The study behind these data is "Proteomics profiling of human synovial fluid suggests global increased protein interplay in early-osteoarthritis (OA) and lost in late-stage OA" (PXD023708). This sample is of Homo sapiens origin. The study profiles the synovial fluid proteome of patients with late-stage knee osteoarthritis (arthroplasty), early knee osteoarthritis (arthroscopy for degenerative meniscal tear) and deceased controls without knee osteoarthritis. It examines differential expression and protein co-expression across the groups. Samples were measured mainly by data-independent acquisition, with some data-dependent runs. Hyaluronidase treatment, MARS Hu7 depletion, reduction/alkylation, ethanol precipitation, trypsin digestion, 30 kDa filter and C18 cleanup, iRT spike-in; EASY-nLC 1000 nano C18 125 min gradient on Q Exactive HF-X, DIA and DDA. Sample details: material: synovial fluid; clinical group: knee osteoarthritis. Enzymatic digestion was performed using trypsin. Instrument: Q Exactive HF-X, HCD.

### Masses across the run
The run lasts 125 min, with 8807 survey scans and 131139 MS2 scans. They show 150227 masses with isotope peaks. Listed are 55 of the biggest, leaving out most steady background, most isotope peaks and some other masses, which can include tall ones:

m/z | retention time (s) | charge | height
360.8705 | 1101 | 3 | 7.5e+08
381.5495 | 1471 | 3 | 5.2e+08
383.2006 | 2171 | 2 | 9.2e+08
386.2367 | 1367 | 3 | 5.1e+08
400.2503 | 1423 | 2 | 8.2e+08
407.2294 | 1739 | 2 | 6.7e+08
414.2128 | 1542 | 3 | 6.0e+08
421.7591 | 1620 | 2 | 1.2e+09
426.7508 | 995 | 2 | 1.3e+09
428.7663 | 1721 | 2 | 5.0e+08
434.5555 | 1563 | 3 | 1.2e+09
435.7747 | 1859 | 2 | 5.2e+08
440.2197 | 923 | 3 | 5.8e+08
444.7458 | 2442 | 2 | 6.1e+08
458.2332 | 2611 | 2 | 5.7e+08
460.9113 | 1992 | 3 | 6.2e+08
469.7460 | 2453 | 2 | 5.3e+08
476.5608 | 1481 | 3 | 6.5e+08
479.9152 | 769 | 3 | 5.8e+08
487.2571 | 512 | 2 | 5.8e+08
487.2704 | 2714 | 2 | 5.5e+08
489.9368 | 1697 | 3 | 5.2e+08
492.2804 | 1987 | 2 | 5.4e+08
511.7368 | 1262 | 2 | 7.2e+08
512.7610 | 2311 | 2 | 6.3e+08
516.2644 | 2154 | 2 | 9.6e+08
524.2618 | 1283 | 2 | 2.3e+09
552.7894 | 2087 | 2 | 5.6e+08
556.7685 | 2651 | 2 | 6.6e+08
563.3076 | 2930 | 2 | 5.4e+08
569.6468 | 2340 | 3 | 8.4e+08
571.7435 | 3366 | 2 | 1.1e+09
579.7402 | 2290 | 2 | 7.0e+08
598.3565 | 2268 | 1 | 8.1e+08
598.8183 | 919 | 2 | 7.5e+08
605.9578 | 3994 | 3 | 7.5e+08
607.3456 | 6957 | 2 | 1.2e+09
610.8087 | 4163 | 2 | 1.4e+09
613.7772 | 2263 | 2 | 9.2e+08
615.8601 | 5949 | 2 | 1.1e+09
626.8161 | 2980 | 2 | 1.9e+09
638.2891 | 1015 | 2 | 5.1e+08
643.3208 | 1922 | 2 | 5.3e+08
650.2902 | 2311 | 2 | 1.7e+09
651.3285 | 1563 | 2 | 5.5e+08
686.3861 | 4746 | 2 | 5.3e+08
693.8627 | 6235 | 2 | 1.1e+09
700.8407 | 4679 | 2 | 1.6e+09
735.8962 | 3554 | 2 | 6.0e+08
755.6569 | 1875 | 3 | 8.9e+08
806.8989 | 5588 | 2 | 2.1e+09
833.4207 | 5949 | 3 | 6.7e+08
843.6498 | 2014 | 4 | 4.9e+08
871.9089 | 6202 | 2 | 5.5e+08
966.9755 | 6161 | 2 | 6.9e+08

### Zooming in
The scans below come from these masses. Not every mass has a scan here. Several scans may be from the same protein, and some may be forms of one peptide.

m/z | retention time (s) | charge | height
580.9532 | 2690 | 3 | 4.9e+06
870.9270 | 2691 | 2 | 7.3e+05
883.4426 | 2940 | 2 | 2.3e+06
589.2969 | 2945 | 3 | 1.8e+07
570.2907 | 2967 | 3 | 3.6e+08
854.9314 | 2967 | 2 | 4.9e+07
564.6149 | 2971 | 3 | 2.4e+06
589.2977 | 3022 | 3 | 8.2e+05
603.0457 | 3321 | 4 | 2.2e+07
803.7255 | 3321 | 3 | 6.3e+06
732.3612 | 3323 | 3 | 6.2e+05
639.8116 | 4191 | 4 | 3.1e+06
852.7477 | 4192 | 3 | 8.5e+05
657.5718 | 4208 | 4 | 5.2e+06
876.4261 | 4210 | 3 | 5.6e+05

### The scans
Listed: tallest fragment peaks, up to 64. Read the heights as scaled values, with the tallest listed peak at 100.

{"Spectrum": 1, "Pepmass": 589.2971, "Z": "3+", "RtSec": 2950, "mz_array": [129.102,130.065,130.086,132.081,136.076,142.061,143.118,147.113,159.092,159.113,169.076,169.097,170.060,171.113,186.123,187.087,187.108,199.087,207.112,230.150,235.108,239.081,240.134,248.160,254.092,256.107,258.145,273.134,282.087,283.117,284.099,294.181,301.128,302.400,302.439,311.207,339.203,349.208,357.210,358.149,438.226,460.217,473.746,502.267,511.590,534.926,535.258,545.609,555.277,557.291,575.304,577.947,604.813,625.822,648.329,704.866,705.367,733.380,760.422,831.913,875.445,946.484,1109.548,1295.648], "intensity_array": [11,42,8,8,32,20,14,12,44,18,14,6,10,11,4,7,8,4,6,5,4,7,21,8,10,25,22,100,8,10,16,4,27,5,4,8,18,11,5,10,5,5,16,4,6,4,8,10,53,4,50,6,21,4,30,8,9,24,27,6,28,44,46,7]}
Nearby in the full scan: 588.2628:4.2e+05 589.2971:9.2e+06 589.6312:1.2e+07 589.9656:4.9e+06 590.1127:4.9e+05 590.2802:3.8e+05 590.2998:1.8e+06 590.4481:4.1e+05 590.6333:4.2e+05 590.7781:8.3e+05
Candidate peptides:
  NWGLSVYADK(+57.02)PETTK, probability 0.90
From: Alpha-1-acid glycoprotein 1 (ORM1, P02763)
Annotation:
273.13 → a2
555.28 → y9++
575.30 → y5
1109.55 → y9
946.48 → y8
159.09 → immonium W
136.08 → immonium Y
648.33 → y11++
875.45 → y7
301.13 → b2
760.42 → y6
733.38 → y13++
258.15 → int GLS
240.13 → int GLS-H2O
604.81 → y10++
159.11 → int SV-CO
473.75 → y8++
143.12 → int GL-CO
147.11 → y1
129.10 → y1-H2O
171.11 → int GL
349.21 → y3
358.15 → b3
283.12 → b2-H2O
705.37 → y12++ M+1
704.87 → y12++
248.16 → y2
130.09 → y1-NH3
187.11 → int SV
1295.65 → y11
169.10 → int SV-H2O
207.11 → int YA-CO
357.21 → int GLSV
438.23 → y7++
230.15 → y2-H2O
557.29 → y5-H2O
235.11 → int YA

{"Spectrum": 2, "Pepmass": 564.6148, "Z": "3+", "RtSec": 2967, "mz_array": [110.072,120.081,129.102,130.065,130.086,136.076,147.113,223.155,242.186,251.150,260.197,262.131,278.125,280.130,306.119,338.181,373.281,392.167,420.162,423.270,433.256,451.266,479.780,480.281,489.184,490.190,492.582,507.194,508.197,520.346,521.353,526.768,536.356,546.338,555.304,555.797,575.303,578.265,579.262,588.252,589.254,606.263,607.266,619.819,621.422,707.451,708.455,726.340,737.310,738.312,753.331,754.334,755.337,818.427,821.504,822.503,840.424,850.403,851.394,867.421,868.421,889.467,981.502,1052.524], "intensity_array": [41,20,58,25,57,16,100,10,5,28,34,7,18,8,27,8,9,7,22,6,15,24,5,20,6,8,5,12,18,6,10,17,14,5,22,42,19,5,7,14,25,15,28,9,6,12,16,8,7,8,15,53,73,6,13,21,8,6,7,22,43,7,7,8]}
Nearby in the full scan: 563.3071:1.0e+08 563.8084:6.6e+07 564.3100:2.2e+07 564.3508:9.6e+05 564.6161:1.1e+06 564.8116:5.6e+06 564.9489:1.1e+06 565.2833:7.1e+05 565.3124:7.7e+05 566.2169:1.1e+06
Candidate peptides:
  N(-17.03)WGLSVYADKPETTK, probability 0.35
From: Alpha-1-acid glycoprotein 1 (ORM1, P02763), if the peptide is right
Annotation:
147.11 → y1
129.10 → y1-H2O
130.09 → y1-NH3
575.30 → y5
526.77 → y9++
136.08 → immonium Y
619.82 → y11++
1052.52 → y9
889.47 → y8
818.43 → y7

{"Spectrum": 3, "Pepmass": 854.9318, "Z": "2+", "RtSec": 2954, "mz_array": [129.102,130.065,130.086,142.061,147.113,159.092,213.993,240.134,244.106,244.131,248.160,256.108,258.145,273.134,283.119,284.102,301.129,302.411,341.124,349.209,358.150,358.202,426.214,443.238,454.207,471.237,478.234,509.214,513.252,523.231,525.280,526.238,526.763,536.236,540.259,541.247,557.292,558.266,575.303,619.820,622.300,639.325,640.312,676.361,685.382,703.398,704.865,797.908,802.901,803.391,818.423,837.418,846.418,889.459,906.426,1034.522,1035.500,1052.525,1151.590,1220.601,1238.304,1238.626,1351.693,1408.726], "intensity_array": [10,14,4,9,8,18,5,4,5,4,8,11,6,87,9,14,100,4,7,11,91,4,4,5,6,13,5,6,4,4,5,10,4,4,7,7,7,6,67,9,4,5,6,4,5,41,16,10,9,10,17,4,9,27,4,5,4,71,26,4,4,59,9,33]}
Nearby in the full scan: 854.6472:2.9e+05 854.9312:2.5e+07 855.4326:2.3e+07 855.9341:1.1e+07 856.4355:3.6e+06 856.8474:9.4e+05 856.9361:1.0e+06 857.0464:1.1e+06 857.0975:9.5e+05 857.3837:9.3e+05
Compared with scan 1, the neutral mass is about 57.02 Da lighter. The peaks in common include scan 1's b2, b3, y1, y2, y3 and y5. Shifted by that mass, divided by the ion's charge: scan 1's y6 to 703.40, y7 to 818.42, y8 to 889.46, y9 to 1052.53, y9++ to 526.76.
Candidate peptides:
  NWGLSVYADKPETTK, probability 0.99
From: Alpha-1-acid glycoprotein 1 (ORM1, P02763)
Annotation:
301.13 → b2
358.15 → b3
273.13 → a2
1052.53 → y9
575.30 → y5
1238.63 → y11
703.40 → y6
1408.73 → y13
889.46 → y8
1151.59 → y10
159.09 → immonium W
818.42 → y7
704.87 → y13++
284.10 → b2-NH3
471.24 → b4
349.21 → y3
797.91 → y14++
129.10 → y1-H2O
619.82 → y11++
283.12 → b2-H2O
846.42 → precursor-NH3++
147.11 → y1
248.16 → y2
540.26 → b5-H2O
341.12 → b3-NH3
557.29 → y5-H2O
454.21 → b4-NH3
258.15 → int GLS
558.27 → b5
640.31 → b6-NH3
685.38 → y6-H2O
443.24 → a4
639.33 → b6-H2O
244.11 → int WG
1034.52 → y9-H2O
526.76 → y9++
676.36 → y12++
244.13 → int DK
240.13 → int GLS-H2O
1220.60 → y11-H2O
130.09 → y1-NH3
1035.50 → y9-NH3

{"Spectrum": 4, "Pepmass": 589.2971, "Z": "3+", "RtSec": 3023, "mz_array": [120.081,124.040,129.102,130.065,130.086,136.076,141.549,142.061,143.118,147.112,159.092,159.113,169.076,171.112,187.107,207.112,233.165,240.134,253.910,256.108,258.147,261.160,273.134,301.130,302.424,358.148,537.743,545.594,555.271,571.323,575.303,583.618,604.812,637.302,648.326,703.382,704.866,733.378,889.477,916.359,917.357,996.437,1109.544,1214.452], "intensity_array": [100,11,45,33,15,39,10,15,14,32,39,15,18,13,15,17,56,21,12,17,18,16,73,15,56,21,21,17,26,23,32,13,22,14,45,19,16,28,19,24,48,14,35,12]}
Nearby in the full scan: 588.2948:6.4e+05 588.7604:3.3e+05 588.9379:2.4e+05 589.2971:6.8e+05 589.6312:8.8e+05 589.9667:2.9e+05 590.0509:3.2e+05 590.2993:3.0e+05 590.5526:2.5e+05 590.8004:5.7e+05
The same precursor as scan 1. Recurring here: that scan's y1, y5, y9, y9++, y10++, y11++, y12++ and y13++.
Candidate peptides:
  NWGLSVYADK(+57.02)PETTK, probability 0.70
  NWGLSVYAD(+57.02)KPETTK, probability 0.05
The fragments leave the site open.
From: Alpha-1-acid glycoprotein 1 (ORM1, P02763), if the peptide is right
Annotation for the first candidate:
273.13 → a2
648.33 → y11++
129.10 → y1-H2O
159.09 → immonium W
136.08 → immonium Y
1109.54 → y9
575.30 → y5
147.11 → y1
733.38 → y13++
555.27 → y9++
604.81 → y10++
358.15 → b3
704.87 → y12++
301.13 → b2
130.09 → y1-NH3
583.62 → precursor-NH3+++

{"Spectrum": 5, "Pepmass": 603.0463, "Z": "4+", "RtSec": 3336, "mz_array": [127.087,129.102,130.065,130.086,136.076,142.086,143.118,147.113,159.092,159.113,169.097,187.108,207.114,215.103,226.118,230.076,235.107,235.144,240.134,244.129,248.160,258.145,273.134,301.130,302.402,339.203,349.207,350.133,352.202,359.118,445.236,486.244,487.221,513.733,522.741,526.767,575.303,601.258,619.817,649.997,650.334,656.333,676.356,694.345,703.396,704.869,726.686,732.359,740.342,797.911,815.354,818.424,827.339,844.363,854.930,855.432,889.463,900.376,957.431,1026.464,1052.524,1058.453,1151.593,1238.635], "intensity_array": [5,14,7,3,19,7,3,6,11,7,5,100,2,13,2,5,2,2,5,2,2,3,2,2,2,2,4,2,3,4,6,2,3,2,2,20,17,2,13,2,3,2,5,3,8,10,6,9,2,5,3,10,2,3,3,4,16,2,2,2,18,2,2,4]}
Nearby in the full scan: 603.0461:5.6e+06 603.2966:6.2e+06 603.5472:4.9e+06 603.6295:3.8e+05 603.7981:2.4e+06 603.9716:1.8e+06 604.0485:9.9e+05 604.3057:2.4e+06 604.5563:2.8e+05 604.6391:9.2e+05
Against scan 1, this peptide measures about 643.29 Da heavier. Recurring here: that scan's y1, y2, y3 and y5.
Candidate peptides:
  DVNDEKNWGLSVYADKPETTK, probability 0.99
From: Alpha-1-acid glycoprotein 1 (ORM1, P02763)
Annotation:
187.11 → a2
526.77 → y9++
136.08 → immonium Y
1052.52 → y9
575.30 → y5
889.46 → y8
129.10 → y1-H2O
619.82 → y11++
215.10 → b2
159.09 → immonium W
704.87 → y13++
818.42 → y7
732.36 → y19+++
703.40 → y6
445.24 → y8++
147.11 → y1
230.08 → int ND
240.13 → int EK-H2O
797.91 → y14++
676.36 → y12++
349.21 → y3
359.12 → int NDE
1238.64 → y11
855.43 → y15++ M+1
352.20 → y6++
854.93 → y15++
815.35 → b7
130.09 → y1-NH3
694.35 → y18+++
258.15 → int EK
207.11 → int YA-CO
248.16 → y2
235.11 → int YA
350.13 → int YAD
273.13 → int NW-CO
1151.59 → y10
301.13 → int NW
1058.45 → b9
486.24 → int KNWG
244.13 → int DK

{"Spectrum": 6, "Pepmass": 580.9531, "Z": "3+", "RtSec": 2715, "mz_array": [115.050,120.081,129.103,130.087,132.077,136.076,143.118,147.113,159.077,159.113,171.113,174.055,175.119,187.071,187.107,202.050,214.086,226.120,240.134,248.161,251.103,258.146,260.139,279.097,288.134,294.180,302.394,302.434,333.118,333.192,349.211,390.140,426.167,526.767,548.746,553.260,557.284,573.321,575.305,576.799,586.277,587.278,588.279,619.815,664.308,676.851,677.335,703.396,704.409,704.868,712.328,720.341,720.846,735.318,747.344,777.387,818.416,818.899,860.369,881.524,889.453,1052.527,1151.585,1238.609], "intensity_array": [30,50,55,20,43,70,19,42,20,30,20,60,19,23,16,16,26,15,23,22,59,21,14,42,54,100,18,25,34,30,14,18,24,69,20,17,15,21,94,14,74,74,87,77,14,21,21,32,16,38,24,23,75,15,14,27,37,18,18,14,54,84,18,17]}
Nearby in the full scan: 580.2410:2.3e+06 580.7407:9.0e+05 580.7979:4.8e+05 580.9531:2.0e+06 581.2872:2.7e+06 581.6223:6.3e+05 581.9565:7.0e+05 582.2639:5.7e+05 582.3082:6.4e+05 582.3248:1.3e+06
Relative to scan 1, the neutral mass is about 25.03 Da lighter. The peaks in common include that scan's y1, y2, y3 and y5. Shifted by that mass: scan 1's b3 to 333.12 (b2 here).
Candidate peptides:
  NW(+31.99)GLSVYADKPETTK, probability 0.90
From: Alpha-1-acid glycoprotein 1 (ORM1, P02763)
Annotation:
575.31 → y5
1052.53 → y9
619.82 → y11++
136.08 → immonium Y
526.77 → y9++
129.10 → y1-H2O
889.45 → y8
147.11 → y1
704.87 → y13++
818.42 → y7
333.12 → b2
703.40 → y6
240.13 → int GLS-H2O
248.16 → y2
258.15 → int GLS
130.09 → y1-NH3
1151.59 → y10
390.14 → b3
1238.61 → y11
557.28 → y5-H2O
747.34 → b13++
349.21 → y3

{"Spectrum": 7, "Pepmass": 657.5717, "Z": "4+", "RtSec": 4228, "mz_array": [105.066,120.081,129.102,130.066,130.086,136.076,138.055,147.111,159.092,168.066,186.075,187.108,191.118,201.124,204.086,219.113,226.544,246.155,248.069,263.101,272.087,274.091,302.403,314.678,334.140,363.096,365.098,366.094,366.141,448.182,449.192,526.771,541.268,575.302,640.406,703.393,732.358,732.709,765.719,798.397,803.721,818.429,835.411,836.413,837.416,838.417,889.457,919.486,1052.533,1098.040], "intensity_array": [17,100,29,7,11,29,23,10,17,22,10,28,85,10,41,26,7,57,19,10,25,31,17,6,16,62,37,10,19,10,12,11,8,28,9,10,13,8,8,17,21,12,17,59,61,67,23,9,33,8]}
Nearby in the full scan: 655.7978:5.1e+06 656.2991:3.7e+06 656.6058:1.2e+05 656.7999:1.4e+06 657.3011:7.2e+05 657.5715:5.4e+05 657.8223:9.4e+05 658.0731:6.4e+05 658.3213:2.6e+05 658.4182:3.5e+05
Relative to scan 5, this peptide measures about 218.10 Da heavier. Shared peaks include scan 5's y1, y5, y6, y7, y8, y9, y9++ and y19+++.
Candidate peptides:
  AFDVNDEKNWGLSVYADKPETTK, probability 0.90
From: Alpha-1-acid glycoprotein 1 (ORM1, P02763)
Annotation:
120.08 → immonium F
191.12 → a2
1052.53 → y9
136.08 → immonium Y
129.10 → y1-H2O
575.30 → y5
219.11 → b2
889.46 → y8
803.72 → y21+++
159.09 → immonium W
334.14 → b3
732.36 → y19+++
818.43 → y7
130.09 → y1-NH3
526.77 → y9++
703.39 → y6
147.11 → y1
1098.04 → y19++

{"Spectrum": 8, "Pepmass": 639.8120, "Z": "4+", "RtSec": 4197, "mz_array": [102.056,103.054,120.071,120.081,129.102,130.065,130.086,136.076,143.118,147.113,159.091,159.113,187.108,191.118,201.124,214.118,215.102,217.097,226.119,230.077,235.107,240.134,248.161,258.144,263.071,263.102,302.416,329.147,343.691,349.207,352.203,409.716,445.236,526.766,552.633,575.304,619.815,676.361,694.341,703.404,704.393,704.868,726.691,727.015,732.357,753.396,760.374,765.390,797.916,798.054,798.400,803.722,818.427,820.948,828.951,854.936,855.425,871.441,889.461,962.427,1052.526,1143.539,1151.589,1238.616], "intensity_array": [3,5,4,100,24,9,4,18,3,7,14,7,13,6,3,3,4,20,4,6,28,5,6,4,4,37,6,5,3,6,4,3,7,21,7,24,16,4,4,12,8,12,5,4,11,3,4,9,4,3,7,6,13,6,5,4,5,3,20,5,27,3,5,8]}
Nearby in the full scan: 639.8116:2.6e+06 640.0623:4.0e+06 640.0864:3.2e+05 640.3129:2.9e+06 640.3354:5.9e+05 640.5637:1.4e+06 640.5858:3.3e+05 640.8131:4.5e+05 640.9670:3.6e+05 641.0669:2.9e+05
Against scan 7, the neutral mass is about 71.04 Da lighter. The peaks in common include that scan's y5, y6, y7, y8, y9, y9++, y19+++ and y21+++. Shifted by that mass: that scan's b3 to 263.10 (b2 here).
Candidate peptides:
  FDVNDEKNWGLSVYADKPETTK, probability 0.99
From: Alpha-1-acid glycoprotein 1 (ORM1, P02763)
Annotation:
120.08 → immonium F
263.10 → b2
235.11 → a2
1052.53 → y9
575.30 → y5
129.10 → y1-H2O
526.77 → y9++
889.46 → y8
136.08 → immonium Y
619.82 → y11++
159.09 → immonium W
187.11 → int SV
818.43 → y7
703.40 → y6
704.87 → y13++
732.36 → y19+++
765.39 → y20+++
1238.62 → y11
147.11 → y1
159.11 → int SV-CO
445.24 → y8++
248.16 → y2
803.72 → y21+++
349.21 → y3
230.08 → int ND
962.43 → b8
240.13 → int EK-H2O
1151.59 → y10
329.15 → int DVN
352.20 → y6++
258.14 → int EK
676.36 → y12++
694.34 → y18+++
854.94 → y15++
130.09 → y1-NH3
215.10 → int DV
797.92 → y14++
214.12 → int VN
201.12 → int LS
871.44 → y8-H2O
409.72 → y7++
102.06 → immonium E
343.69 → y6-NH3++

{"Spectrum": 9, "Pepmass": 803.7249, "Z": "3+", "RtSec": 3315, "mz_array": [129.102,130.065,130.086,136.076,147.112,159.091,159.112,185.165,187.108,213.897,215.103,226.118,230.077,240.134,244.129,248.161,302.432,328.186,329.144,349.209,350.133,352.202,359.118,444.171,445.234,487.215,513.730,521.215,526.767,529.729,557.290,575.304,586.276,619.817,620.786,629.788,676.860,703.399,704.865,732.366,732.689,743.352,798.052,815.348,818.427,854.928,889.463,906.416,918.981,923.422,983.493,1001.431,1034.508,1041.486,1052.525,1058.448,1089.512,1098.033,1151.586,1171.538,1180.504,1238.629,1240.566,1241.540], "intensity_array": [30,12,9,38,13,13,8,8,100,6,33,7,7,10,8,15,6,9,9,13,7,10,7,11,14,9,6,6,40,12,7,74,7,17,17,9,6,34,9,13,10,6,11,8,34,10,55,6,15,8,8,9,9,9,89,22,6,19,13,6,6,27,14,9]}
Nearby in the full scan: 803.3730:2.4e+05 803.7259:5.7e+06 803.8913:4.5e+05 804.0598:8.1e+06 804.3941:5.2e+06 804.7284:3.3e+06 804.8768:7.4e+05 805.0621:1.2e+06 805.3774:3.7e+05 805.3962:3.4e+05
The same neutral mass as scan 5, in a different charge state and at about the same time. The peaks in common include scan 5's y8++, y9, y9++, y10, y11, y11++, y13++ and y15++.
Candidate peptides:
  DVNDEKNWGLSVYADKPETTK, probability 0.99
From: Alpha-1-acid glycoprotein 1 (ORM1, P02763)
Annotation:
187.11 → a2
1052.53 → y9
575.30 → y5
889.46 → y8
526.77 → y9++
136.08 → immonium Y
818.43 → y7
703.40 → y6
215.10 → b2
129.10 → y1-H2O
1238.63 → y11
1058.45 → b9
1098.03 → y19++
619.82 → y11++
620.79 → b11-H2O++
248.16 → y2
918.98 → y16++
1240.57 → b11-H2O
445.23 → y8++
349.21 → y3
1151.59 → y10
147.11 → y1
159.09 → immonium W
529.73 → b9++
798.05 → precursor-NH3+++
444.17 → b4
854.93 → y15++
352.20 → y6++
1001.43 → b8
704.87 → y13++
130.09 → y1-NH3
629.79 → b11++
329.14 → b3
487.22 → int NDEK
1241.54 → b11-NH3
1034.51 → y9-H2O
983.49 → y17++
815.35 → b7
244.13 → int DK
586.28 → b10++
359.12 → int NDE
557.29 → y5-H2O
350.13 → int YAD
230.08 → int ND
1089.51 → y19-NH3++
521.22 → b9-NH3++
1171.54 → b10

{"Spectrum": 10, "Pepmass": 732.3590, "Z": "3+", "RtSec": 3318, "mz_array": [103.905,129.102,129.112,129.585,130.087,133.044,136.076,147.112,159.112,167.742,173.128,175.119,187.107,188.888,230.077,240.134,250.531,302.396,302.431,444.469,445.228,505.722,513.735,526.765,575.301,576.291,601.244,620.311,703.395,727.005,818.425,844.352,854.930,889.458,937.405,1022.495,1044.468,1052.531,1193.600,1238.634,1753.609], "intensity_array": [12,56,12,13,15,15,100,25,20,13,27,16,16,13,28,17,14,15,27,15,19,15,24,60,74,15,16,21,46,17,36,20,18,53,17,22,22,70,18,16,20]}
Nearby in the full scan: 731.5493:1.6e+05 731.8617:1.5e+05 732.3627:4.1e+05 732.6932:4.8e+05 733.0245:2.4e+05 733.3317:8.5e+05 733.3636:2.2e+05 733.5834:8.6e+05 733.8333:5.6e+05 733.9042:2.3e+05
Relative to scan 9, this peptide measures about 214.10 Da lighter. Shared peaks include scan 9's y6, y7, y8, y8++, y9, y9++, y11 and y15++. Shifted by that mass: scan 9's b4 to 230.08 (b2 here), b9 to 844.35 (b7 here).
Candidate peptides:
  NDEKNWGLSVYADKPETTK, probability 0.99
From: Alpha-1-acid glycoprotein 1 (ORM1, P02763)
Annotation:
136.08 → immonium Y
575.30 → y5
1052.53 → y9
526.77 → y9++
129.10 → y1-H2O
889.46 → y8
703.40 → y6
818.43 → y7
230.08 → b2
147.11 → y1
513.74 → b9-H2O++
1044.47 → b9
159.11 → int SV-CO
844.35 → b7
445.23 → y8++
854.93 → y15++
1238.63 → y11
187.11 → int SV
576.29 → y10++
130.09 → y1-NH3

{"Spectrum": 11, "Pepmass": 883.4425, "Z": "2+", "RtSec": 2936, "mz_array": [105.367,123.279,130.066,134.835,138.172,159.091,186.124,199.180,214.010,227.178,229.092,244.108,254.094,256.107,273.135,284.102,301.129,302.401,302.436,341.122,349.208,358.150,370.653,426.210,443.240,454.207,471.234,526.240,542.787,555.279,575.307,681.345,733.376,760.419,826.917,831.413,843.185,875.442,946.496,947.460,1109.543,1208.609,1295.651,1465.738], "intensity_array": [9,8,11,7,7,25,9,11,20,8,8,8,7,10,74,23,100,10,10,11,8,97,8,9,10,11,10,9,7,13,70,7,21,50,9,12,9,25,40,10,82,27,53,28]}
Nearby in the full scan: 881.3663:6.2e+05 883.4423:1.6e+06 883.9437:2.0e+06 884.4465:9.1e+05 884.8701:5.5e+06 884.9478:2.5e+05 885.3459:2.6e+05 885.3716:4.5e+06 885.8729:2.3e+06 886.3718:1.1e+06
Same neutral mass as scan 1, at another charge and at about the same time. Recurring here: that scan's y5, y6, y7, y8, y9, y9++, y11 and y13++.
Candidate peptides:
  NWGLSVYADK(+57.02)PETTK, probability 0.75
From: Alpha-1-acid glycoprotein 1 (ORM1, P02763), if the peptide is right
Annotation:
301.13 → b2
358.15 → b3
1109.54 → y9
273.14 → a2
575.31 → y5
1295.65 → y11
760.42 → y6
946.50 → y8
1465.74 → y13
1208.61 → y10
159.09 → immonium W
875.44 → y7
284.10 → b2-NH3
733.38 → y13++
555.28 → y9++
341.12 → b3-NH3
454.21 → b4-NH3
471.23 → b4
443.24 → a4
349.21 → y3
244.11 → int WG

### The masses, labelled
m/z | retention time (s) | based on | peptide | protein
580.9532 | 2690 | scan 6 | NW(+31.99)GLSVYADKPETTK | ORM1
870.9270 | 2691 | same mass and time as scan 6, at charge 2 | NW(+31.99)GLSVYADKPETTK | ORM1
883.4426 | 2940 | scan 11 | NWGLSVYADK(+57.02)PETTK (uncertain) | ORM1, if the peptide is right
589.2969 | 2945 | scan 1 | NWGLSVYADK(+57.02)PETTK | ORM1
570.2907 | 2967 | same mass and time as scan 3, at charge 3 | NWGLSVYADKPETTK | ORM1
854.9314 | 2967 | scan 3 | NWGLSVYADKPETTK | ORM1
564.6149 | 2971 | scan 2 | N(-17.03)WGLSVYADKPETTK (only a guess) | ORM1, if the peptide is right
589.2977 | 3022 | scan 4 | NWGLSVYADK(+57.02)PETTK (uncertain) | ORM1, if the peptide is right
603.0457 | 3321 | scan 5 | DVNDEKNWGLSVYADKPETTK | ORM1
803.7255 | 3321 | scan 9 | DVNDEKNWGLSVYADKPETTK | ORM1
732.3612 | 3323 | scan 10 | NDEKNWGLSVYADKPETTK | ORM1
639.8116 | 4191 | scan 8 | FDVNDEKNWGLSVYADKPETTK | ORM1
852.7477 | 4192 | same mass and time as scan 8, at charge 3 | FDVNDEKNWGLSVYADKPETTK | ORM1
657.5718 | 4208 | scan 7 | AFDVNDEKNWGLSVYADKPETTK | ORM1
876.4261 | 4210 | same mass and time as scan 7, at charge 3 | AFDVNDEKNWGLSVYADKPETTK | ORM1

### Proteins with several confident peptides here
- Scans 1, 3, 5, 6, 7, 8, 9 and 10: 5 peptides of Alpha-1-acid glycoprotein 1 (ORM1, P02763). These scans cover residues 131-153 of its 201 residues. Scans 2, 4 and 11 may belong here too.